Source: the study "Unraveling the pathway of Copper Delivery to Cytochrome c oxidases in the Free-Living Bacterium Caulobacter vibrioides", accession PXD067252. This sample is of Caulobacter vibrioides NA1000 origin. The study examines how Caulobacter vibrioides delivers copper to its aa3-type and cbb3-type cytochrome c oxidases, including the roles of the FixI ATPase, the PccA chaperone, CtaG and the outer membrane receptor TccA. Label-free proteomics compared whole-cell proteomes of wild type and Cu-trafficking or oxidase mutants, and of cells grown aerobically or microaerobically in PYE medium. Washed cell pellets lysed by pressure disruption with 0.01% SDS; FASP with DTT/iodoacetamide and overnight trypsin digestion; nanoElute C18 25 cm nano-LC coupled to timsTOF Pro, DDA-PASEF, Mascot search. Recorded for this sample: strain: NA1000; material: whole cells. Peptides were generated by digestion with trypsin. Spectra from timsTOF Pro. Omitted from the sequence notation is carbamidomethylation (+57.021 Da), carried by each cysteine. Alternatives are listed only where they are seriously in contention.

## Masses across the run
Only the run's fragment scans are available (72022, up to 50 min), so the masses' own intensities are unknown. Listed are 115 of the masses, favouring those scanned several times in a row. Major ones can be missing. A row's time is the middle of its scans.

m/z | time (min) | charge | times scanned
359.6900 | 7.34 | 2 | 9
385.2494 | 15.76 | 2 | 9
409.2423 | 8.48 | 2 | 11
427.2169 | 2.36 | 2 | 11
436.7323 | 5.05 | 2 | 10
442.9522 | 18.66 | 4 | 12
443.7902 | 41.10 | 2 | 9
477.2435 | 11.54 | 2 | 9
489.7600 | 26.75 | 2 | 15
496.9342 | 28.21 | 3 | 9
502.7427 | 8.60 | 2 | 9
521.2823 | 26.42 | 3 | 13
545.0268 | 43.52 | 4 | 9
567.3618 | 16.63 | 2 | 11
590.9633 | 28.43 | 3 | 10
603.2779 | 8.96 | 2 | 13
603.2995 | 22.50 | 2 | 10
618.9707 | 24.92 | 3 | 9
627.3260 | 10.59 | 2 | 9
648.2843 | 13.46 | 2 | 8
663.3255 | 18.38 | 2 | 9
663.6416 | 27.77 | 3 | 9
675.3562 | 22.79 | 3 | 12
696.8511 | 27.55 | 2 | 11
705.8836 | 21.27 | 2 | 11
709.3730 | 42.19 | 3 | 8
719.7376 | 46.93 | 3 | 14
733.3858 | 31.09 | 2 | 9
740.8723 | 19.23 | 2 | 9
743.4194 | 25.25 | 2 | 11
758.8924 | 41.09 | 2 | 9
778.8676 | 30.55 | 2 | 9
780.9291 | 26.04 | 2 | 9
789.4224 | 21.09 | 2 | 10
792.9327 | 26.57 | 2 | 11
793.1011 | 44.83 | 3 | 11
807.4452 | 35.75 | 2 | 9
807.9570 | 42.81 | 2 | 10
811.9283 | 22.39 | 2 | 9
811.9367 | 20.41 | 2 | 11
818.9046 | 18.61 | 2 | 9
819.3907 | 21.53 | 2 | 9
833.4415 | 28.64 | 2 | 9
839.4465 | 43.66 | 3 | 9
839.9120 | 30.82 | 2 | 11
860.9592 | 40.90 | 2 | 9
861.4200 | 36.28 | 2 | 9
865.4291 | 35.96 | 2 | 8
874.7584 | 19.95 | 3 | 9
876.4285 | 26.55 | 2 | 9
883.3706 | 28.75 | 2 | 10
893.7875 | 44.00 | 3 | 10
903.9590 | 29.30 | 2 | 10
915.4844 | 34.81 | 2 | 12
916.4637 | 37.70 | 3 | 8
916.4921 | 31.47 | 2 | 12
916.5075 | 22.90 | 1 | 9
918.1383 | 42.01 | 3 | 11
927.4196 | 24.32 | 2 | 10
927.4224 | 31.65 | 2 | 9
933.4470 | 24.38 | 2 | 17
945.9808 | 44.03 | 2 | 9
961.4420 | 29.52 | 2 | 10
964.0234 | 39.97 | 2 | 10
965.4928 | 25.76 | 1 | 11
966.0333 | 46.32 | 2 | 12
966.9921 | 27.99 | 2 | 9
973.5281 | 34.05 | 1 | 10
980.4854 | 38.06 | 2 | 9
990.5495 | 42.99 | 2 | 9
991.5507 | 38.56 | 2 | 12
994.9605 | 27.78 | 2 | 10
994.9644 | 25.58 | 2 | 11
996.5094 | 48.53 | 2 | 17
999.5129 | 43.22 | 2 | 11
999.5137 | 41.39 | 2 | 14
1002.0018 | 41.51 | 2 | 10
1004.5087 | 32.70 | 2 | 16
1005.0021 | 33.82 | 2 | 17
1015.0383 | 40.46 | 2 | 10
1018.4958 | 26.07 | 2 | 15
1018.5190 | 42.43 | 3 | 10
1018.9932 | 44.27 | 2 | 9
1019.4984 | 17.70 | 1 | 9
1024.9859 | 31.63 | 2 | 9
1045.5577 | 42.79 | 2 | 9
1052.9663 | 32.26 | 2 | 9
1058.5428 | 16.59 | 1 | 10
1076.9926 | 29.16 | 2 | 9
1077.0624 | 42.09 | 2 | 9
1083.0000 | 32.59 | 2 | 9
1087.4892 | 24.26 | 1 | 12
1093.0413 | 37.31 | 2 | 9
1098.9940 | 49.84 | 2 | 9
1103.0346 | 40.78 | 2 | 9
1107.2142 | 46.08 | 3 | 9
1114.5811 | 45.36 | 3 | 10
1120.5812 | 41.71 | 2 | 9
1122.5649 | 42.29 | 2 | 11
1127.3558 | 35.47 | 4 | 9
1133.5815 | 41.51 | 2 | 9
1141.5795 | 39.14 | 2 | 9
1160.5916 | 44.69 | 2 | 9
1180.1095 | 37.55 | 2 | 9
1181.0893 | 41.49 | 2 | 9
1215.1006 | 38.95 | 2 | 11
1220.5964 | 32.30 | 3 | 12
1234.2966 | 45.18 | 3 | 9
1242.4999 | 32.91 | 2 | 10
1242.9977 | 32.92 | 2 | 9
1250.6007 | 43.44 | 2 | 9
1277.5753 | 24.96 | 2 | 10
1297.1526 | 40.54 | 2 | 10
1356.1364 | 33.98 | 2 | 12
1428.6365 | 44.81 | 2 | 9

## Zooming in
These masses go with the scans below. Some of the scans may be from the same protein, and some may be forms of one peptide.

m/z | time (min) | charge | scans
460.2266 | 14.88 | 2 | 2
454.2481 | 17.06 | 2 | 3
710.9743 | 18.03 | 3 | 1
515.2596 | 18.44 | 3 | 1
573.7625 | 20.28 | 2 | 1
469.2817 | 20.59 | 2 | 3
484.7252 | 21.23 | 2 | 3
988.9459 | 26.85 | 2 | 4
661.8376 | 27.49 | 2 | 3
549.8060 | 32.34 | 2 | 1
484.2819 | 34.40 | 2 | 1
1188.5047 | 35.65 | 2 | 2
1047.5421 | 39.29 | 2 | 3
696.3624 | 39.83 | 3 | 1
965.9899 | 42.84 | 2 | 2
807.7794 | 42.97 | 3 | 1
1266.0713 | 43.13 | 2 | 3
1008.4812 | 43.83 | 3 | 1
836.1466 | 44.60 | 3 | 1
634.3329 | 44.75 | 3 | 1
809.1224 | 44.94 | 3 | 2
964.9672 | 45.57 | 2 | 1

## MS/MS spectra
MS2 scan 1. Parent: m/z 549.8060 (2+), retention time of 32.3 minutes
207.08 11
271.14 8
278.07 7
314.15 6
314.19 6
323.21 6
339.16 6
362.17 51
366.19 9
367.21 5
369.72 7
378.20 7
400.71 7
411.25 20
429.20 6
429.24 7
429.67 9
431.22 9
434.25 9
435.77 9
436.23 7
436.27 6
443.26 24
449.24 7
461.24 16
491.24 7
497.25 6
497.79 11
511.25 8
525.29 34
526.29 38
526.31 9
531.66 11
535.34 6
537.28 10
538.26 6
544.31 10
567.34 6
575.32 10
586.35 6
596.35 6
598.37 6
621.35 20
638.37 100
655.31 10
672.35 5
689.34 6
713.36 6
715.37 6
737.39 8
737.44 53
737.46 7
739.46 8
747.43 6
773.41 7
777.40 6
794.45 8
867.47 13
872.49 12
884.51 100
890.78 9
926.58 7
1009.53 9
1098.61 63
Assignment: DVFVLNHVR 0.99
Annotated peaks:
207.08 11 ?
271.14 8 ?
278.07 7 ?
314.15 6 ?
314.19 6 ?
323.21 6 ?
339.16 6 ?
362.17 51 b3
366.19 9 ?
367.21 5 ?
369.72 7 ?
378.20 7 ?
400.71 7 ?
411.25 20 y3
429.20 6 ?
429.24 7 ?
429.67 9 ?
431.22 9 ?
434.25 9 y7-NH3(2+)
435.77 9 ?
436.23 7 ?
436.27 6 ?
443.26 24 ?
449.24 7 ?
461.24 16 b4
491.24 7 ?
497.25 6 ?
497.79 11 ?
511.25 8 ?
525.29 34 y4
526.29 38 ?
526.31 9 ?
531.66 11 ?
535.34 6 ?
537.28 10 ?
538.26 6 ?
544.31 10 ?
567.34 6 ?
575.32 10 ?
586.35 6 ?
596.35 6 ?
598.37 6 ?
621.35 20 y5-NH3
638.37 100 y5
655.31 10 ?
672.35 5 ?
689.34 6 ?
713.36 6 ?
715.37 6 ?
737.39 8 ?
737.44 53 y6
737.46 7 ?
739.46 8 ?
747.43 6 ?
773.41 7 ?
777.40 6 ?
794.45 8 ?
867.47 13 y7-NH3
872.49 12 ?
884.51 100 y7
890.78 9 ?
926.58 7 ?
1009.53 9 ?
1098.61 63 precursor

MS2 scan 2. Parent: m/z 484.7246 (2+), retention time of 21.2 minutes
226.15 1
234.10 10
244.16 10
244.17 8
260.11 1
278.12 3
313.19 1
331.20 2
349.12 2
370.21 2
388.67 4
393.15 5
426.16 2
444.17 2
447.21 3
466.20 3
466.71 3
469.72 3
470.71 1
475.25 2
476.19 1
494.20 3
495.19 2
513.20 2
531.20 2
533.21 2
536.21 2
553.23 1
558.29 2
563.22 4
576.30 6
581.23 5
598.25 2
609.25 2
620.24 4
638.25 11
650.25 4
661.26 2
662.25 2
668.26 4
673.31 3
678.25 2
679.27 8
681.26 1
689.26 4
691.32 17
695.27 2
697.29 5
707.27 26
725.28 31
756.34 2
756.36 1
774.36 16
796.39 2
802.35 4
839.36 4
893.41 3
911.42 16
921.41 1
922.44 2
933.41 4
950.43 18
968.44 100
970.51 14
Assignment: M(+15.99)DFDISPK 0.70
Annotated peaks:
226.15 1 y2-H2O
234.10 10 ?
244.16 10 y2
244.17 8 ?
260.11 1 ?
278.12 3 ?
313.19 1 y3-H2O
331.20 2 y3
349.12 2 ?
370.21 2 ?
388.67 4 ?
393.15 5 ?
426.16 2 ?
444.17 2 ?
447.21 3 ?
466.20 3 ?
466.71 3 ?
469.72 3 ?
470.71 1 ?
475.25 2 ?
476.19 1 ?
494.20 3 ?
495.19 2 ?
513.20 2 ?
531.20 2 ?
533.21 2 ?
536.21 2 ?
553.23 1 ?
558.29 2 ?
563.22 4 ?
576.30 6 ?
581.23 5 ?
598.25 2 ?
609.25 2 ?
620.24 4 b5-H2O
638.25 11 b5
650.25 4 ?
661.26 2 ?
662.25 2 ?
668.26 4 ?
673.31 3 ?
678.25 2 ?
679.27 8 ?
681.26 1 ?
689.26 4 ?
691.32 17 ?
695.27 2 ?
697.29 5 a6
707.27 26 b6-H2O
725.28 31 b6
756.34 2 ?
756.36 1 ?
774.36 16 ?
796.39 2 ?
802.35 4 ?
839.36 4 ?
893.41 3 ?
911.42 16 ?
921.41 1 ?
922.44 2 ?
933.41 4 ?
950.43 18 ?
968.44 100 precursor
970.51 14 ?

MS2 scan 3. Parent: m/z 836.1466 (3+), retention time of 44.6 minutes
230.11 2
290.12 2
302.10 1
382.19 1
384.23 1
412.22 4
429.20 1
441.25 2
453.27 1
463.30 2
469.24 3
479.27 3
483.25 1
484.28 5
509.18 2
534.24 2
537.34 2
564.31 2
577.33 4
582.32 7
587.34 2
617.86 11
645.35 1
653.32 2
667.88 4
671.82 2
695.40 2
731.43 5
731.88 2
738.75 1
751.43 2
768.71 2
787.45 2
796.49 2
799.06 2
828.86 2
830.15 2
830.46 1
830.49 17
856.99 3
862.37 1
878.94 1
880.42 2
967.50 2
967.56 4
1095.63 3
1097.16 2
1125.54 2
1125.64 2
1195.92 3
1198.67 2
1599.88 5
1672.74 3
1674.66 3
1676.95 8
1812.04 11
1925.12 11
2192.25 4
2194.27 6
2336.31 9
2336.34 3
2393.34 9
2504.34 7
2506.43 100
Assignment: IGSGPAVIVIHEVPGLHPGVLAFAR 0.99
Annotated peaks:
230.11 2 ?
290.12 2 ?
302.10 1 ?
382.19 1 ?
384.23 1 ?
412.22 4 b5
429.20 1 ?
441.25 2 ?
453.27 1 ?
463.30 2 internal IVIH
469.24 3 ?
479.27 3 ?
483.25 1 b6
484.28 5 y9(2+)
509.18 2 ?
534.24 2 ?
537.34 2 ?
564.31 2 b7-H2O
577.33 4 ?
582.32 7 b7
587.34 2 b12(2+)
617.86 11 y12(2+)
645.35 1 ?
653.32 2 ?
667.88 4 ?
671.82 2 ?
695.40 2 b8
731.43 5 ?
731.88 2 ?
738.75 1 ?
751.43 2 ?
768.71 2 ?
787.45 2 ?
796.49 2 ?
799.06 2 ?
828.86 2 ?
830.15 2 precursor-H2O(3+)
830.46 1 precursor-NH3(3+)
830.49 17 y8
856.99 3 y16(2+)
862.37 1 ?
878.94 1 ?
880.42 2 ?
967.50 2 ?
967.56 4 y9
1095.63 3 ?
1097.16 2 ?
1125.54 2 ?
1125.64 2 ?
1195.92 3 ?
1198.67 2 ?
1599.88 5 y15
1672.74 3 ?
1674.66 3 ?
1676.95 8 b17
1812.04 11 y17
1925.12 11 y18
2192.25 4 y21
2194.27 6 ?
2336.31 9 y23
2336.34 3 ?
2393.34 9 y24
2504.34 7 ?
2506.43 100 precursor

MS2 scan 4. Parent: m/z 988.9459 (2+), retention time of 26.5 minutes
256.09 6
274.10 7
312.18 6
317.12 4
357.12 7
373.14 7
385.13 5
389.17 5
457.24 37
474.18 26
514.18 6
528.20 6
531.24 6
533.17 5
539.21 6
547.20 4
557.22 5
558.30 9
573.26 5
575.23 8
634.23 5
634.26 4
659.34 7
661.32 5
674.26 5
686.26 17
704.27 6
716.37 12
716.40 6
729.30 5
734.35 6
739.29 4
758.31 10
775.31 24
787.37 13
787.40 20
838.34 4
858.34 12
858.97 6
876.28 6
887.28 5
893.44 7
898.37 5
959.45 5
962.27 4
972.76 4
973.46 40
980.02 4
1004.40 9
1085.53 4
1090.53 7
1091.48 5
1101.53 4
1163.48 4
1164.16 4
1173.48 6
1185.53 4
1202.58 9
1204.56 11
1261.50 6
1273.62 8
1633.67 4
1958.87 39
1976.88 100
Assignment: unidentified
A peptide near this m/z would explain some peaks: ASDAETEATQNAAGTTFYK, charge 2, m/z 988.45; its peaks: b3 = 274.10, y3 = 457.24, b5 = 474.18, y4 = 558.30, b6 = 575.23, y5 = 659.34, b7 = 704.27, b8 = 775.31, y7 = 787.40

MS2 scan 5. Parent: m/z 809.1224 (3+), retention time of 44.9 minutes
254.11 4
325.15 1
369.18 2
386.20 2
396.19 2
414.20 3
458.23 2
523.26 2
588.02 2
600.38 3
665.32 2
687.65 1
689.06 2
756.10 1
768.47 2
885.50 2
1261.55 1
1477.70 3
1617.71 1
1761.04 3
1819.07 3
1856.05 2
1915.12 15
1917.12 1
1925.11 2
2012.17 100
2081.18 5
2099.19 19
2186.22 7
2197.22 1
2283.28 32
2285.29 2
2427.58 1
Assignment: AAPSSPPGPQPLTLLGLTLRPGER 0.90
Annotated peaks:
254.11 4 ?
325.15 1 ?
369.18 2 internal PSSP
386.20 2 a5
396.19 2 b5-H2O
414.20 3 b5
458.23 2 y4
523.26 2 ?
588.02 2 ?
600.38 3 ?
665.32 2 b8
687.65 1 ?
689.06 2 ?
756.10 1 ?
768.47 2 y14(2+)
885.50 2 ?
1261.55 1 ?
1477.70 3 ?
1617.71 1 ?
1761.04 3 y16
1819.07 3 ?
1856.05 2 ?
1915.12 15 y18
1917.12 1 ?
1925.11 2 ?
2012.17 100 y19
2081.18 5 y20-H2O
2099.19 19 y20
2186.22 7 y21
2197.22 1 ?
2283.28 32 y22
2285.29 2 ?
2427.58 1 ?

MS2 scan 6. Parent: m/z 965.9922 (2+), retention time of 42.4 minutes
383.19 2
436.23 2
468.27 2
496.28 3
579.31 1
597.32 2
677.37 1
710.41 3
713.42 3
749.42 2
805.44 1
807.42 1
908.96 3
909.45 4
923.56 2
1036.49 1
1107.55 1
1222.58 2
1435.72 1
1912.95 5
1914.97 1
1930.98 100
Assignment: LPGDITLNACAQQLFGGR 0.99
Annotated peaks:
383.19 2 b4
436.23 2 y4
468.27 2 ?
496.28 3 b5
579.31 1 b6-H2O
597.32 2 b6
677.37 1 y6
710.41 3 b7
713.42 3 ?
749.42 2 ?
805.44 1 y7
807.42 1 b8-NH3
908.96 3 ?
909.45 4 y17(2+)
923.56 2 ?
1036.49 1 y9
1107.55 1 y10
1222.58 2 ?
1435.72 1 y13
1912.95 5 ?
1914.97 1 ?
1930.98 100 precursor

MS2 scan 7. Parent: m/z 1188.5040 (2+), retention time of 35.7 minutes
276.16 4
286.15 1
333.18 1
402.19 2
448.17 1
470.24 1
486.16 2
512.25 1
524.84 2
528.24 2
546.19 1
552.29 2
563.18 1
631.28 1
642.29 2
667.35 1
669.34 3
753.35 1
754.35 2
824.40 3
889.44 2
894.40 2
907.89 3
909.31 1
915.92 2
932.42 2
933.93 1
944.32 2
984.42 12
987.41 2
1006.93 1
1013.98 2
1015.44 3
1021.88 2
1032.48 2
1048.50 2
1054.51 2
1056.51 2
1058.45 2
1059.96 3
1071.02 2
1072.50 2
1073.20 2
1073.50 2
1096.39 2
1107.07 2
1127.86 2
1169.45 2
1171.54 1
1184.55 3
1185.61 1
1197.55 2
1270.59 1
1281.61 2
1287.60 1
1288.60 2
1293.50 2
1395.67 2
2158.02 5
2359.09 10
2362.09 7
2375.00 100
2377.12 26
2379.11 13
Assignment: CVSTGCDEANVVVCASDGFATR with an M+1 precursor 0.80
Annotated peaks:
276.16 4 y2
286.15 1 ?
333.18 1 ?
402.19 2 ?
448.17 1 ?
470.24 1 ?
486.16 2 ?
512.25 1 ?
524.84 2 ?
528.24 2 ?
546.19 1 ?
552.29 2 ?
563.18 1 ?
631.28 1 ?
642.29 2 ?
667.35 1 ?
669.34 3 ?
753.35 1 y7
754.35 2 ?
824.40 3 y8
889.44 2 ?
894.40 2 ?
907.89 3 ?
909.31 1 b8
915.92 2 ?
932.42 2 ?
933.93 1 ?
944.32 2 ?
984.42 12 y9
987.41 2 ?
1006.93 1 ?
1013.98 2 ?
1015.44 3 ?
1021.88 2 ?
1032.48 2 ?
1048.50 2 ?
1054.51 2 ?
1056.51 2 ?
1058.45 2 y20(2+)
1059.96 3 ?
1071.02 2 ?
1072.50 2 ?
1073.20 2 ?
1073.50 2 ?
1096.39 2 ?
1107.07 2 ?
1127.86 2 ?
1169.45 2 ?
1171.54 1 ?
1184.55 3 ?
1185.61 1 ?
1197.55 2 ?
1270.59 1 ?
1281.61 2 y12
1287.60 1 ?
1288.60 2 ?
1293.50 2 ?
1395.67 2 y13
2158.02 5 ?
2359.09 10 ?
2362.09 7 ?
2375.00 100 precursor
2377.12 26 ?
2379.11 13 ?

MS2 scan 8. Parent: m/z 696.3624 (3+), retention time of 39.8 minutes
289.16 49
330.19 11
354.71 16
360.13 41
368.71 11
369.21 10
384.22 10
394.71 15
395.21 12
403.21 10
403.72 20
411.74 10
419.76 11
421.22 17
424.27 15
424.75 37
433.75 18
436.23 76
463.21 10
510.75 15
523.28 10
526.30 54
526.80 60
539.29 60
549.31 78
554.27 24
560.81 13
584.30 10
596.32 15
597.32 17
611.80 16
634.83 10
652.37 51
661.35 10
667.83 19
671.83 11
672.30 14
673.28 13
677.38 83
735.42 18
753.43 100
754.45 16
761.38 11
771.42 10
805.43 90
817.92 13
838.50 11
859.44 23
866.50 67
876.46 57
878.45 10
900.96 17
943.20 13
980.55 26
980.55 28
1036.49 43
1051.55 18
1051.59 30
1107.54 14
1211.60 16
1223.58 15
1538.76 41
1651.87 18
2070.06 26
Relative to scan 6, this peptide measures about 156.10 Da heavier. Shared peaks include that scan's y4, y6, y7, y9 and y10. Moved by the same mass: scan 6's b4 to 539.29 (b5 here), b5 to 652.37 (b6 here), b6 to 753.43 (b7 here), b7 to 866.50 (b8 here).
Assignment: RLPGDITLNACAQQLFGGR 0.99
Annotated peaks:
289.16 49 y3
330.19 11 ?
354.71 16 ?
360.13 41 internal CAQ
368.71 11 ?
369.21 10 ?
384.22 10 ?
394.71 15 y7-NH3(2+)
395.21 12 ?
403.21 10 y7(2+)
403.72 20 ?
411.74 10 ?
419.76 11 ?
421.22 17 ?
424.27 15 b4
424.75 37 b8-H2O(2+)
433.75 18 b8(2+)
436.23 76 y4
463.21 10 ?
510.75 15 ?
523.28 10 ?
526.30 54 b10(2+)
526.80 60 b10(2+) iso1
539.29 60 b5
549.31 78 y5
554.27 24 y10(2+)
560.81 13 ?
584.30 10 ?
596.32 15 ?
597.32 17 b11-H2O(2+)
611.80 16 ?
634.83 10 ?
652.37 51 b6
661.35 10 ?
667.83 19 y12(2+)
671.83 11 ?
672.30 14 ?
673.28 13 ?
677.38 83 y6
735.42 18 b7-H2O
753.43 100 b7
754.45 16 ?
761.38 11 b14-NH3(2+)
771.42 10 ?
805.43 90 y7
817.92 13 b15-NH3(2+)
838.50 11 ?
859.44 23 y8-NH3
866.50 67 b8
876.46 57 y8
878.45 10 ?
900.96 17 ?
943.20 13 ?
980.55 26 ?
980.55 28 b9
1036.49 43 y9
1051.55 18 ?
1051.59 30 b10
1107.54 14 y10
1211.60 16 b11
1223.58 15 ?
1538.76 41 b14
1651.87 18 b15
2070.06 26 ?

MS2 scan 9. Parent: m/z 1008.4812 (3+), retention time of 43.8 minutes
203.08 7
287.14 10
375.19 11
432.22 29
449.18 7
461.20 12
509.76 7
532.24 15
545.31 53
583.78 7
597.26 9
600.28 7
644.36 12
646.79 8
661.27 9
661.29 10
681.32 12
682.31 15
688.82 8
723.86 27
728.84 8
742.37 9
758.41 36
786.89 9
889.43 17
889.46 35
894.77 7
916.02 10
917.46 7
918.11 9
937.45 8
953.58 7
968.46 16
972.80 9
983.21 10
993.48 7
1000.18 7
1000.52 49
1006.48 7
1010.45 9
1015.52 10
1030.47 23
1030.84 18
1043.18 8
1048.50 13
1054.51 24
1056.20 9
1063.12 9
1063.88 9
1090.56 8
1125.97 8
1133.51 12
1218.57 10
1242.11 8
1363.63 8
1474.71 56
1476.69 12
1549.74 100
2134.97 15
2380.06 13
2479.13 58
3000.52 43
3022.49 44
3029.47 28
Assignment: VTAFMDEHVYPAIPAYEAEMNVLGAER 0.90
Annotated peaks:
203.08 7 ?
287.14 10 y2-NH3
375.19 11 ?
432.22 29 y4
449.18 7 ?
461.20 12 internal PAYE
509.76 7 y9(2+)
532.24 15 internal PAYEA
545.31 53 y5
583.78 7 ?
597.26 9 b10(2+)
600.28 7 ?
644.36 12 y6
646.79 8 ?
661.27 9 ?
661.29 10 ?
681.32 12 b12(2+)
682.31 15 y12-H2O(2+)
688.82 8 ?
723.86 27 ?
728.84 8 b13-H2O(2+)
742.37 9 ?
758.41 36 y7
786.89 9 ?
889.43 17 ?
889.46 35 y8
894.77 7 ?
916.02 10 ?
917.46 7 ?
918.11 9 ?
937.45 8 ?
953.58 7 ?
968.46 16 ?
972.80 9 ?
983.21 10 ?
993.48 7 ?
1000.18 7 ?
1000.52 49 ?
1006.48 7 ?
1010.45 9 ?
1015.52 10 ?
1030.47 23 b9
1030.84 18 ?
1043.18 8 ?
1048.50 13 ?
1054.51 24 ?
1056.20 9 ?
1063.12 9 ?
1063.88 9 ?
1090.56 8 ?
1125.97 8 ?
1133.51 12 b20(2+)
1218.57 10 y11
1242.11 8 ?
1363.63 8 y12-H2O
1474.71 56 b13
1476.69 12 ?
1549.74 100 y14
2134.97 15 b19
2380.06 13 b21
2479.13 58 b22
3000.52 43 ?
3022.49 44 ?
3029.47 28 ?

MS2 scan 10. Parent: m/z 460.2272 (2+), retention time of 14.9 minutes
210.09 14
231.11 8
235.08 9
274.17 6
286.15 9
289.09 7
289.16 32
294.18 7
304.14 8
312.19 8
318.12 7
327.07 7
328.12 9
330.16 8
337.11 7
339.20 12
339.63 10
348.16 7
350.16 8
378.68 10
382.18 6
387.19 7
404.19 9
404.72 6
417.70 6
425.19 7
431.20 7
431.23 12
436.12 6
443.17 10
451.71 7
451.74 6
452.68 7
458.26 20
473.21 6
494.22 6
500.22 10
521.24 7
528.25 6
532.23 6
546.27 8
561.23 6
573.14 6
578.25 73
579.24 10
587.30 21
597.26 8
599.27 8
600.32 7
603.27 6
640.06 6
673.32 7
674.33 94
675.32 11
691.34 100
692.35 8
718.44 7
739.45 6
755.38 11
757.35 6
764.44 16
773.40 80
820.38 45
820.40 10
Assignment: VEISSDNR 0.99
Annotated peaks:
210.09 14 ?
231.11 8 ?
235.08 9 ?
274.17 6 ?
286.15 9 ?
289.09 7 ?
289.16 32 y2
294.18 7 ?
304.14 8 ?
312.19 8 ?
318.12 7 ?
327.07 7 ?
328.12 9 ?
330.16 8 internal EIS
337.11 7 ?
339.20 12 ?
339.63 10 ?
348.16 7 ?
350.16 8 ?
378.68 10 ?
382.18 6 ?
387.19 7 ?
404.19 9 y3
404.72 6 ?
417.70 6 ?
425.19 7 ?
431.20 7 ?
431.23 12 ?
436.12 6 ?
443.17 10 ?
451.71 7 precursor-NH3(2+)
451.74 6 ?
452.68 7 ?
458.26 20 ?
473.21 6 y4-H2O
494.22 6 ?
500.22 10 ?
521.24 7 ?
528.25 6 ?
532.23 6 ?
546.27 8 ?
561.23 6 y5-NH3
573.14 6 ?
578.25 73 y5
579.24 10 ?
587.30 21 ?
597.26 8 ?
599.27 8 ?
600.32 7 ?
603.27 6 ?
640.06 6 ?
673.32 7 y6-H2O
674.33 94 ?
675.32 11 ?
691.34 100 y6
692.35 8 ?
718.44 7 ?
739.45 6 ?
755.38 11 ?
757.35 6 ?
764.44 16 ?
773.40 80 ?
820.38 45 y7
820.40 10 ?

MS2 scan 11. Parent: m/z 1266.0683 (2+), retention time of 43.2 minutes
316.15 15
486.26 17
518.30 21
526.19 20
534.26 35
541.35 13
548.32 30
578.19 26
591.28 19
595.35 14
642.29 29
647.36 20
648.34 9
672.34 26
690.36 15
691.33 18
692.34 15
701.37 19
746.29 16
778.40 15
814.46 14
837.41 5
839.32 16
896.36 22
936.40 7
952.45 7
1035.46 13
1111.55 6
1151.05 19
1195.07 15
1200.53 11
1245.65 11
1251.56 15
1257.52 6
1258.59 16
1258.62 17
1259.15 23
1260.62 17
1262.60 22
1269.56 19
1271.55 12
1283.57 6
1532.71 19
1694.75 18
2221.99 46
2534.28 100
Assignment: VGFASEVFNCSAPDTGNMEVLMR 0.90
Annotated peaks:
316.15 15 internal SEV
486.26 17 ?
518.30 21 y4
526.19 20 ?
534.26 35 ?
541.35 13 ?
548.32 30 ?
578.19 26 ?
591.28 19 b6
595.35 14 ?
642.29 29 ?
647.36 20 y5
648.34 9 ?
672.34 26 b7-H2O
690.36 15 b7
691.33 18 ?
692.34 15 ?
701.37 19 ?
746.29 16 ?
778.40 15 y6
814.46 14 ?
837.41 5 b8
839.32 16 ?
896.36 22 ?
936.40 7 ?
952.45 7 ?
1035.46 13 y18(2+)
1111.55 6 ?
1151.05 19 ?
1195.07 15 ?
1200.53 11 ?
1245.65 11 ?
1251.56 15 b12-H2O
1257.52 6 ?
1258.59 16 ?
1258.62 17 ?
1259.15 23 ?
1260.62 17 ?
1262.60 22 y11
1269.56 19 b12
1271.55 12 ?
1283.57 6 ?
1532.71 19 ?
1694.75 18 y15
2221.99 46 ?
2534.28 100 ?

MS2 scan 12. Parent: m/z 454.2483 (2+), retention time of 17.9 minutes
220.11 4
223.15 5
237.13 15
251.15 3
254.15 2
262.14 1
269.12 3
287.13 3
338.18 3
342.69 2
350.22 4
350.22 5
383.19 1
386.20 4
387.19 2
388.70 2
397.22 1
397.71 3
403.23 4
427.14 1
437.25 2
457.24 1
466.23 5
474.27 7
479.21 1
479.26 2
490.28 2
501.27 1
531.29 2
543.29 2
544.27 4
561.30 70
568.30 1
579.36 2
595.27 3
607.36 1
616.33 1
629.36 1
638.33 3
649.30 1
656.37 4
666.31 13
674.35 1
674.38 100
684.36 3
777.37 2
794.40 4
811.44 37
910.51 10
Assignment: LKAEFGDK 0.90
Annotated peaks:
220.11 4 ?
223.15 5 ?
237.13 15 ?
251.15 3 ?
254.15 2 ?
262.14 1 y2
269.12 3 ?
287.13 3 ?
338.18 3 ?
342.69 2 ?
350.22 4 ?
350.22 5 ?
383.19 1 ?
386.20 4 ?
387.19 2 ?
388.70 2 y7-H2O(2+)
397.22 1 ?
397.71 3 y7(2+)
403.23 4 ?
427.14 1 ?
437.25 2 ?
457.24 1 ?
466.23 5 y4
474.27 7 ?
479.21 1 ?
479.26 2 ?
490.28 2 ?
501.27 1 ?
531.29 2 ?
543.29 2 ?
544.27 4 ?
561.30 70 ?
568.30 1 ?
579.36 2 ?
595.27 3 y5
607.36 1 ?
616.33 1 ?
629.36 1 ?
638.33 3 ?
649.30 1 ?
656.37 4 ?
666.31 13 y6
674.35 1 ?
674.38 100 ?
684.36 3 ?
777.37 2 y7-NH3
794.40 4 y7
811.44 37 ?
910.51 10 ?

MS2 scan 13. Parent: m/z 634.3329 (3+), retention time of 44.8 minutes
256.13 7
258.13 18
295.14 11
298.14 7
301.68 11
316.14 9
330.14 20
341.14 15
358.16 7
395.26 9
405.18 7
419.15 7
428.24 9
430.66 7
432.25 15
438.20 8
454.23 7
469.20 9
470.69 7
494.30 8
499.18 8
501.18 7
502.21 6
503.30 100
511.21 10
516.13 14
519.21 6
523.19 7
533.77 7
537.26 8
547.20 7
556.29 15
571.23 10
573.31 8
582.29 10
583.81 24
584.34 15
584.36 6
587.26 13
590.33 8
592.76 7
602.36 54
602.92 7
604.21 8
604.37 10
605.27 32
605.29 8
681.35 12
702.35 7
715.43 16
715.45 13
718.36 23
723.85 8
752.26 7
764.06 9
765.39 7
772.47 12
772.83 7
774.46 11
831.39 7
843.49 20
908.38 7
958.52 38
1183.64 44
Assignment: EAFAWLPQDAGLVAGTVR 0.99
Annotated peaks:
256.13 7 ?
258.13 18 internal AW
295.14 11 ?
298.14 7 ?
301.68 11 y6(2+)
316.14 9 ?
330.14 20 b3-H2O
341.14 15 internal PQD
358.16 7 ?
395.26 9 ?
405.18 7 ?
419.15 7 ?
428.24 9 ?
430.66 7 ?
432.25 15 y4
438.20 8 ?
454.23 7 internal LPQD
469.20 9 internal PQDAG
470.69 7 ?
494.30 8 ?
499.18 8 ?
501.18 7 ?
502.21 6 ?
503.30 100 y5
511.21 10 ?
516.13 14 ?
519.21 6 ?
523.19 7 ?
533.77 7 ?
537.26 8 ?
547.20 7 ?
556.29 15 ?
571.23 10 ?
573.31 8 ?
582.29 10 internal PQDAGL
583.81 24 y12-NH3(2+)
584.34 15 y6-H2O
584.36 6 ?
587.26 13 b5-H2O
590.33 8 ?
592.76 7 ?
602.36 54 y6
602.92 7 ?
604.21 8 ?
604.37 10 ?
605.27 32 b5
605.29 8 ?
681.35 12 ?
702.35 7 ?
715.43 16 ?
715.45 13 y7
718.36 23 b6
723.85 8 ?
752.26 7 ?
764.06 9 ?
765.39 7 ?
772.47 12 y8
772.83 7 ?
774.46 11 ?
831.39 7 ?
843.49 20 y9
908.38 7 ?
958.52 38 y10
1183.64 44 y12

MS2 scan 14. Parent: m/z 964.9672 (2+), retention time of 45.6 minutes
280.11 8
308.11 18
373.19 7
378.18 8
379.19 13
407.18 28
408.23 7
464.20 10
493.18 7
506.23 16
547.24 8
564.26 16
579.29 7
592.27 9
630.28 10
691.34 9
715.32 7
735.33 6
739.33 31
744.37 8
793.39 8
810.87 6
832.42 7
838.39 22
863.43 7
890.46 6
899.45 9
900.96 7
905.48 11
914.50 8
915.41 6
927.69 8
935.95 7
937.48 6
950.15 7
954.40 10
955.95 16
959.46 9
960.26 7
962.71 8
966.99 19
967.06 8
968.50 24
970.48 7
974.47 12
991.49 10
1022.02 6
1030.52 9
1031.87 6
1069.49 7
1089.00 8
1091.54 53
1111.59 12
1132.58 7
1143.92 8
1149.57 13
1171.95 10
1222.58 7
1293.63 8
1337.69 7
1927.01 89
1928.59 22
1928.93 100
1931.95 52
Assignment: CFVGGAFVGEITLAECAK 0.99
Annotated peaks:
280.11 8 a2
308.11 18 b2
373.19 7 ?
378.18 8 y3
379.19 13 a3
407.18 28 b3
408.23 7 ?
464.20 10 b4
493.18 7 ?
506.23 16 ?
547.24 8 ?
564.26 16 ?
579.29 7 ?
592.27 9 ?
630.28 10 ?
691.34 9 y6
715.32 7 ?
735.33 6 ?
739.33 31 b7
744.37 8 ?
793.39 8 ?
810.87 6 ?
832.42 7 ?
838.39 22 b8
863.43 7 ?
890.46 6 ?
899.45 9 ?
900.96 7 ?
905.48 11 y8
914.50 8 ?
915.41 6 ?
927.69 8 ?
935.95 7 ?
937.48 6 ?
950.15 7 ?
954.40 10 ?
955.95 16 precursor-H2O(2+)
959.46 9 ?
960.26 7 ?
962.71 8 ?
966.99 19 ?
967.06 8 ?
968.50 24 ?
970.48 7 ?
974.47 12 ?
991.49 10 ?
1022.02 6 ?
1030.52 9 ?
1031.87 6 ?
1069.49 7 ?
1089.00 8 ?
1091.54 53 y10
1111.59 12 ?
1132.58 7 ?
1143.92 8 ?
1149.57 13 ?
1171.95 10 ?
1222.58 7 ?
1293.63 8 ?
1337.69 7 y12
1927.01 89 ?
1928.59 22 ?
1928.93 100 precursor
1931.95 52 ?

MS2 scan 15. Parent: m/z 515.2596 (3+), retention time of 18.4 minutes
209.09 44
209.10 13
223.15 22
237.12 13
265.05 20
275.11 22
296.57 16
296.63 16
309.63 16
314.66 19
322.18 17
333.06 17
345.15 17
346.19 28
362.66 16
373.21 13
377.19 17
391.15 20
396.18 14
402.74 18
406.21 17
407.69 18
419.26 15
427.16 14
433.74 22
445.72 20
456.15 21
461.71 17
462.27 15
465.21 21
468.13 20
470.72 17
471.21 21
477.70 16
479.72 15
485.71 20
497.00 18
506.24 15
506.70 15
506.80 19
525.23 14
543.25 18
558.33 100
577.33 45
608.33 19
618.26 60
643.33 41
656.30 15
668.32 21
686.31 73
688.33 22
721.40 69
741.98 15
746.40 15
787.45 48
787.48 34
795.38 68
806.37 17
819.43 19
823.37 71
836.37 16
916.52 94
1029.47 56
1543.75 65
Assignment: IERDGDHYVINGR 0.90
Annotated peaks:
209.09 44 ?
209.10 13 ?
223.15 22 ?
237.12 13 ?
265.05 20 ?
275.11 22 ?
296.57 16 ?
296.63 16 ?
309.63 16 ?
314.66 19 ?
322.18 17 ?
333.06 17 ?
345.15 17 ?
346.19 28 y3
362.66 16 ?
373.21 13 ?
377.19 17 ?
391.15 20 ?
396.18 14 ?
402.74 18 ?
406.21 17 ?
407.69 18 ?
419.26 15 ?
427.16 14 ?
433.74 22 ?
445.72 20 ?
456.15 21 ?
461.71 17 ?
462.27 15 ?
465.21 21 ?
468.13 20 ?
470.72 17 ?
471.21 21 ?
477.70 16 ?
479.72 15 ?
485.71 20 ?
497.00 18 ?
506.24 15 ?
506.70 15 ?
506.80 19 ?
525.23 14 ?
543.25 18 b9(2+)
558.33 100 y5
577.33 45 ?
608.33 19 ?
618.26 60 ?
643.33 41 ?
656.30 15 ?
668.32 21 ?
686.31 73 b6
688.33 22 ?
721.40 69 y6
741.98 15 ?
746.40 15 ?
787.45 48 ?
787.48 34 ?
795.38 68 a7
806.37 17 ?
819.43 19 ?
823.37 71 b7
836.37 16 ?
916.52 94 ?
1029.47 56 ?
1543.75 65 precursor

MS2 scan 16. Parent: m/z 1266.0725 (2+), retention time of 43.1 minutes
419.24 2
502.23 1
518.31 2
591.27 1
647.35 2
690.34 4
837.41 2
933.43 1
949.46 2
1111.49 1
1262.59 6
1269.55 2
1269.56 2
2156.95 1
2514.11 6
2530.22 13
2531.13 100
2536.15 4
Same precursor as scan 11 and at about the same time. Shared peaks include that scan's b6, b7, b8, b12, y4, y5 and y11.
Assignment: VGFASEVFNCSAPDTGNMEVLMR 0.90
Annotated peaks:
419.24 2 y3
502.23 1 ?
518.31 2 y4
591.27 1 b6
647.35 2 y5
690.34 4 b7
837.41 2 b8
933.43 1 ?
949.46 2 y8
1111.49 1 b10
1262.59 6 y11
1269.55 2 ?
1269.56 2 b12
2156.95 1 y19
2514.11 6 ?
2530.22 13 ?
2531.13 100 precursor
2536.15 4 ?

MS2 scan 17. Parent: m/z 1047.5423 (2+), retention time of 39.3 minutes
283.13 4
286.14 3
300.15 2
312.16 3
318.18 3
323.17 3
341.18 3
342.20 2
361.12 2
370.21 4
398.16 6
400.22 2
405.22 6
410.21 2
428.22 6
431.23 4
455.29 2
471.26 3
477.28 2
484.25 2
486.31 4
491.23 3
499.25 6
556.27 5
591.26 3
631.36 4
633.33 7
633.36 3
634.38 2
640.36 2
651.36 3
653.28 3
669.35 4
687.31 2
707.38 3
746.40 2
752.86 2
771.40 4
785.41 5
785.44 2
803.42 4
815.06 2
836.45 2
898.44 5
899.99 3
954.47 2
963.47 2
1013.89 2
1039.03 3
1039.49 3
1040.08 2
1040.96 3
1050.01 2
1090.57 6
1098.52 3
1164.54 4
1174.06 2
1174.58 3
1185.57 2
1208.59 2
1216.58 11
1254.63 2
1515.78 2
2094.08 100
Assignment: DLAQAGLTAYCPSLFGKPGK 0.90
Annotated peaks:
283.13 4 ?
286.14 3 ?
300.15 2 b3
312.16 3 ?
318.18 3 ?
323.17 3 ?
341.18 3 ?
342.20 2 ?
361.12 2 ?
370.21 4 ?
398.16 6 ?
400.22 2 a4
405.22 6 ?
410.21 2 ?
428.22 6 b4
431.23 4 ?
455.29 2 ?
471.26 3 ?
477.28 2 ?
484.25 2 ?
486.31 4 y5
491.23 3 ?
499.25 6 b5
556.27 5 b6
591.26 3 ?
631.36 4 ?
633.33 7 ?
633.36 3 y6
634.38 2 ?
640.36 2 ?
651.36 3 ?
653.28 3 ?
669.35 4 b7
687.31 2 ?
707.38 3 ?
746.40 2 ?
752.86 2 ?
771.40 4 ?
785.41 5 ?
785.44 2 ?
803.42 4 ?
815.06 2 ?
836.45 2 ?
898.44 5 ?
899.99 3 ?
954.47 2 ?
963.47 2 ?
1013.89 2 ?
1039.03 3 precursor-NH3(2+)
1039.49 3 ?
1040.08 2 ?
1040.96 3 ?
1050.01 2 ?
1090.57 6 y10
1098.52 3 ?
1164.54 4 b11
1174.06 2 ?
1174.58 3 ?
1185.57 2 ?
1208.59 2 ?
1216.58 11 ?
1254.63 2 ?
1515.78 2 ?
2094.08 100 precursor

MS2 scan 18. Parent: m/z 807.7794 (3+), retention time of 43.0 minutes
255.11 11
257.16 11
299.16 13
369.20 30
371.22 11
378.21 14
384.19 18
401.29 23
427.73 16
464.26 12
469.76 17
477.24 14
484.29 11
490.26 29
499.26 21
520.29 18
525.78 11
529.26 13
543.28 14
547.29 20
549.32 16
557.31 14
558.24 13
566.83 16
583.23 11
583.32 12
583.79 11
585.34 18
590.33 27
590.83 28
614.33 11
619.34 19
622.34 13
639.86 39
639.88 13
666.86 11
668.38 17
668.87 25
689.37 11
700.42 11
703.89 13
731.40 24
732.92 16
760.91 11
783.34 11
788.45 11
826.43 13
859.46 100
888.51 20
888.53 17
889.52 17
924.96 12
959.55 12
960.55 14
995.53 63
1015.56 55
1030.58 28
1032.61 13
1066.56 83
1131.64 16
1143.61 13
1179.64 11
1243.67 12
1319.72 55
Assignment: NARPEGTVLGALVGAGVGAAIGNASAK 0.90
Annotated peaks:
255.11 11 ?
257.16 11 ?
299.16 13 ?
369.20 30 ?
371.22 11 ?
378.21 14 ?
384.19 18 ?
401.29 23 ?
427.73 16 ?
464.26 12 ?
469.76 17 b9(2+)
477.24 14 ?
484.29 11 ?
490.26 29 y5
499.26 21 ?
520.29 18 ?
525.78 11 ?
529.26 13 y6-H2O
543.28 14 ?
547.29 20 y6
549.32 16 ?
557.31 14 ?
558.24 13 ?
566.83 16 ?
583.23 11 ?
583.32 12 ?
583.79 11 ?
585.34 18 ?
590.33 27 b12(2+)
590.83 28 b12(2+) iso1
614.33 11 ?
619.34 19 ?
622.34 13 ?
639.86 39 b13(2+)
639.88 13 ?
666.86 11 ?
668.38 17 b14(2+)
668.87 25 ?
689.37 11 ?
700.42 11 ?
703.89 13 b15(2+)
731.40 24 y8
732.92 16 ?
760.91 11 ?
783.34 11 ?
788.45 11 ?
826.43 13 ?
859.46 100 y10
888.51 20 ?
888.53 17 ?
889.52 17 ?
924.96 12 ?
959.55 12 ?
960.55 14 ?
995.53 63 b10
1015.56 55 y12
1030.58 28 ?
1032.61 13 ?
1066.56 83 b11
1131.64 16 ?
1143.61 13 y14
1179.64 11 b12
1243.67 12 ?
1319.72 55 ?
Probably mixed in: IIEQTAATSLADILR, charge 2, m/z 807.95; its peaks: y3 = 401.29, y8 = 888.51, y10 = 1030.58, y11 = 1131.64

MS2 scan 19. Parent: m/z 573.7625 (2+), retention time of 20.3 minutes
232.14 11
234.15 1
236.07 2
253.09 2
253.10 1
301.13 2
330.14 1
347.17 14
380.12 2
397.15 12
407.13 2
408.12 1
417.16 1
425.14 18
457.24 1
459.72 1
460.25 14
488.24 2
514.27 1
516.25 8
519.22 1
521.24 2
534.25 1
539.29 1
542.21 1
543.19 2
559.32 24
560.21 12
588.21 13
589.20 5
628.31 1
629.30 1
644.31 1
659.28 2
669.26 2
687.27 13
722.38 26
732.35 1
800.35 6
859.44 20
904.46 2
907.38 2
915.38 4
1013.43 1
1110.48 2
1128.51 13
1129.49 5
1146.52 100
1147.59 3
Assignment: DGDHYVIN(+0.98)GR 0.99
Annotated peaks:
232.14 11 y2
234.15 1 ?
236.07 2 ?
253.09 2 internal DH
253.10 1 ?
301.13 2 internal HY
330.14 1 y3-NH3
347.17 14 y3
380.12 2 ?
397.15 12 a4
407.13 2 b4-H2O
408.12 1 ?
417.16 1 ?
425.14 18 b4
457.24 1 ?
459.72 1 ?
460.25 14 y4
488.24 2 ?
514.27 1 ?
516.25 8 y9(2+)
519.22 1 ?
521.24 2 ?
534.25 1 ?
539.29 1 ?
542.21 1 ?
543.19 2 ?
559.32 24 y5
560.21 12 a5
588.21 13 b5
589.20 5 ?
628.31 1 ?
629.30 1 ?
644.31 1 ?
659.28 2 a6
669.26 2 b6-H2O
687.27 13 b6
722.38 26 y6
732.35 1 ?
800.35 6 b7
859.44 20 y7
904.46 2 ?
907.38 2 ?
915.38 4 b8
1013.43 1 ?
1110.48 2 ?
1128.51 13 ?
1129.49 5 ?
1146.52 100 precursor
1147.59 3 ?

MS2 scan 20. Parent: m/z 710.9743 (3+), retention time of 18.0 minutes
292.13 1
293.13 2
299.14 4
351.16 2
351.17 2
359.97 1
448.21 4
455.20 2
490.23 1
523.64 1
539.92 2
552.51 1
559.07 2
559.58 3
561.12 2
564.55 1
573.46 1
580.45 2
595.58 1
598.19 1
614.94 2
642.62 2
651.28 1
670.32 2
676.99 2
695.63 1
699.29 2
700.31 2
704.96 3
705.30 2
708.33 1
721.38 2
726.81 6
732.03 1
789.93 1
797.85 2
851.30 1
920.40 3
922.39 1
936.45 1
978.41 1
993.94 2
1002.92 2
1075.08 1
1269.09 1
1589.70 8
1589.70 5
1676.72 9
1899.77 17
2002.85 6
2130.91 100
Assignment: GAYYSHDQTEPYRDTDGR 0.90
Annotated peaks:
292.13 1 b3
293.13 2 ?
299.14 4 ?
351.16 2 ?
351.17 2 y6-H2O(2+)
359.97 1 ?
448.21 4 y4
455.20 2 b4
490.23 1 y8(2+)
523.64 1 ?
539.92 2 ?
552.51 1 ?
559.07 2 ?
559.58 3 ?
561.12 2 ?
564.55 1 ?
573.46 1 ?
580.45 2 ?
595.58 1 ?
598.19 1 ?
614.94 2 ?
642.62 2 ?
651.28 1 ?
670.32 2 ?
676.99 2 ?
695.63 1 ?
699.29 2 ?
700.31 2 ?
704.96 3 precursor-H2O(3+)
705.30 2 precursor-NH3(3+)
708.33 1 ?
721.38 2 ?
726.81 6 y12(2+)
732.03 1 ?
789.93 1 ?
797.85 2 ?
851.30 1 ?
920.40 3 y15(2+)
922.39 1 ?
936.45 1 ?
978.41 1 ?
993.94 2 ?
1002.92 2 ?
1075.08 1 ?
1269.09 1 ?
1589.70 8 y13
1589.70 5 ?
1676.72 9 y14
1899.77 17 b16
2002.85 6 y16
2130.91 100 precursor

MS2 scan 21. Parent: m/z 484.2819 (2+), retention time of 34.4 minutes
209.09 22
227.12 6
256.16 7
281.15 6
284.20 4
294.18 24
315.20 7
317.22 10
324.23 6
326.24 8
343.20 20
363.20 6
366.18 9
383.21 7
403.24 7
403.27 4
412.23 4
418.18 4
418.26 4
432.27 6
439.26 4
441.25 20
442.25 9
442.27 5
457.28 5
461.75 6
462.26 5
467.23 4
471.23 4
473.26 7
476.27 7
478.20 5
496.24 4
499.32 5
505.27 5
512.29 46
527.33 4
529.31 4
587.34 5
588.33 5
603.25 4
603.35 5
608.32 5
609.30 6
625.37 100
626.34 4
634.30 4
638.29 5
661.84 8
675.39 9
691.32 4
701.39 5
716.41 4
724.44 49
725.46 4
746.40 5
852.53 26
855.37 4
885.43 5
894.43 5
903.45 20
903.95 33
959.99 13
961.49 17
Assignment: DKVIAFFK 0.99
Annotated peaks:
209.09 22 ?
227.12 6 ?
256.16 7 ?
281.15 6 ?
284.20 4 internal VIA
294.18 24 y2
315.20 7 a3
317.22 10 ?
324.23 6 ?
326.24 8 ?
343.20 20 b3
363.20 6 ?
366.18 9 internal AFF
383.21 7 ?
403.24 7 ?
403.27 4 ?
412.23 4 ?
418.18 4 ?
418.26 4 y7-NH3(2+)
432.27 6 ?
439.26 4 b4-NH3
441.25 20 y3
442.25 9 ?
442.27 5 ?
457.28 5 ?
461.75 6 ?
462.26 5 ?
467.23 4 ?
471.23 4 ?
473.26 7 ?
476.27 7 ?
478.20 5 ?
496.24 4 ?
499.32 5 ?
505.27 5 ?
512.29 46 y4
527.33 4 b5
529.31 4 ?
587.34 5 ?
588.33 5 ?
603.25 4 ?
603.35 5 ?
608.32 5 ?
609.30 6 ?
625.37 100 y5
626.34 4 ?
634.30 4 ?
638.29 5 ?
661.84 8 ?
675.39 9 ?
691.32 4 ?
701.39 5 ?
716.41 4 ?
724.44 49 y6
725.46 4 ?
746.40 5 ?
852.53 26 y7
855.37 4 ?
885.43 5 ?
894.43 5 ?
903.45 20 ?
903.95 33 ?
959.99 13 ?
961.49 17 ?

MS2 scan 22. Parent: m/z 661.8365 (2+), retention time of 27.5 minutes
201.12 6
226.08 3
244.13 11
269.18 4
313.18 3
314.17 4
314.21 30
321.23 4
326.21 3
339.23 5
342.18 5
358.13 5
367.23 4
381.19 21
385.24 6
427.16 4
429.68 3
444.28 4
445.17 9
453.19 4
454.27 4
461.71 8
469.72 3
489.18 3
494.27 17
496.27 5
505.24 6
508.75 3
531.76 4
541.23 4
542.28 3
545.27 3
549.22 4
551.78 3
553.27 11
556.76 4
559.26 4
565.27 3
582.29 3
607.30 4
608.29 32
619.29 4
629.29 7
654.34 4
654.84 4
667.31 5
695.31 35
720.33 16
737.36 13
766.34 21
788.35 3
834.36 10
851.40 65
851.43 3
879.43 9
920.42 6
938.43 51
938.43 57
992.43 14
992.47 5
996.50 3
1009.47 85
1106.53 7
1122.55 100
Assignment: unknown

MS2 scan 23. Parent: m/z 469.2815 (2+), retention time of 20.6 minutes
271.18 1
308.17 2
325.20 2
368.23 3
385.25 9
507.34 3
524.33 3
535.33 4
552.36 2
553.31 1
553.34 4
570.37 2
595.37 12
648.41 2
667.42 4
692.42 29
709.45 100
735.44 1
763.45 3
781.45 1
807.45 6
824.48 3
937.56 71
Assignment: LDPARPLR 0.99
Annotated peaks:
271.18 1 y4(2+)
308.17 2 ?
325.20 2 internal PAR
368.23 3 y3-NH3
385.25 9 y3
507.34 3 ?
524.33 3 y4-NH3
535.33 4 internal PARPL
552.36 2 ?
553.31 1 b5
553.34 4 ?
570.37 2 ?
595.37 12 y5-NH3
648.41 2 ?
667.42 4 ?
692.42 29 y6-NH3
709.45 100 y6
735.44 1 a7
763.45 3 b7
781.45 1 ?
807.45 6 y7-NH3
824.48 3 y7
937.56 71 precursor

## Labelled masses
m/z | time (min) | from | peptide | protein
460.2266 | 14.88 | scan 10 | VEISSDNR | Uncharacterized protein (A0A0H3C7L3)
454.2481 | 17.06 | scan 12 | LKAEFGDK | Esterase lipase family protein (A0A0H3C2K6)
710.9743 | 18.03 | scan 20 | GAYYSHDQTEPYRDTDGR | osrP
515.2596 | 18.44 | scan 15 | IERDGDHYVINGR | Acyl-CoA dehydrogenase (A0A0H3C5E8)
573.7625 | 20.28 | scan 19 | DGDHYVIN(+0.98)GR | Acyl-CoA dehydrogenase (A0A0H3C5E8)
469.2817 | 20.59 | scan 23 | LDPARPLR | Uncharacterized protein (A0A0H3C7L3)
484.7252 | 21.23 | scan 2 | M(+15.99)DFDISPK (uncertain) | Acyl-CoA dehydrogenase (A0A0H3C5E8), if the peptide is right
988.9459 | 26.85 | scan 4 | no label | -
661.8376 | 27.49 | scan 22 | no label | -
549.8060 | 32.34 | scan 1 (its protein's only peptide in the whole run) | DVFVLNHVR | RNA polymerase ECF-type sigma factor (A0A0H3CAQ5) (rests on one peptide)
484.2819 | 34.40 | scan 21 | DKVIAFFK | Esterase lipase family protein (A0A0H3C2K6)
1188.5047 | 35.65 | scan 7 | CVSTGCDEANVVVCASDGFATR with an M+1 precursor (uncertain) | Hydroxymethylglutaryl-CoA lyase (A0A0H3C5J6), if the peptide is right
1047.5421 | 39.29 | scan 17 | DLAQAGLTAYCPSLFGKPGK | Esterase lipase family protein (A0A0H3C2K6)
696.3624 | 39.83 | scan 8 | RLPGDITLNACAQQLFGGR | Uncharacterized protein (A0A0H3C7L3)
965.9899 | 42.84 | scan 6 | LPGDITLNACAQQLFGGR | Uncharacterized protein (A0A0H3C7L3)
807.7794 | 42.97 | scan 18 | NARPEGTVLGALVGAGVGAAIGNASAK | osrP
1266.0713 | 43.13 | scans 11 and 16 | VGFASEVFNCSAPDTGNMEVLMR | Acyl-CoA dehydrogenase (A0A0H3C5E8)
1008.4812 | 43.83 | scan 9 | VTAFMDEHVYPAIPAYEAEMNVLGAER | Acyl-CoA dehydrogenase (A0A0H3C5E8)
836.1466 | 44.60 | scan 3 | IGSGPAVIVIHEVPGLHPGVLAFAR | Esterase lipase family protein (A0A0H3C2K6)
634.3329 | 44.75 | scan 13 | EAFAWLPQDAGLVAGTVR | cydC
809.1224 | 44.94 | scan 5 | AAPSSPPGPQPLTLLGLTLRPGER | cydC
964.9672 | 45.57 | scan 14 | CFVGGAFVGEITLAECAK | Uncharacterized protein (A0A0H3C7L3)

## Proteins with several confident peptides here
- Scans 3, 12, 17 and 21: 4 peptides of Esterase lipase family protein (CCNA_00037, A0A0H3C2K6). These scans cover residues 27-71, 202-209 and 250-257 of its 262 residues.
- Scans 5 and 13: 2 peptides of ABC transporter, ATP-binding protein cydC (cydC, A0A0H3C4M4). These scans cover residues 325-348 and 379-396 of its 532 residues.
- Scans 6, 8, 10, 14 and 23: 5 peptides of Uncharacterized protein (CCNA_01533, A0A0H3C7L3). These scans cover residues 60-85, 162-180 and 204-211 of its 229 residues.
- Scans 9, 11, 15, 16 and 19: 4 peptides of Acyl-CoA dehydrogenase (CCNA_00726, A0A0H3C5E8). These scans cover residues 16-42, 101-123 and 165-177 of its 435 residues. Scan 2 may belong here too.
- Scans 18 and 20: 2 peptides of 17 kDa surface antigen (osrP, A0A0H3C4U7). These scans cover residues 244-270 and 275-292 of its 332 residues.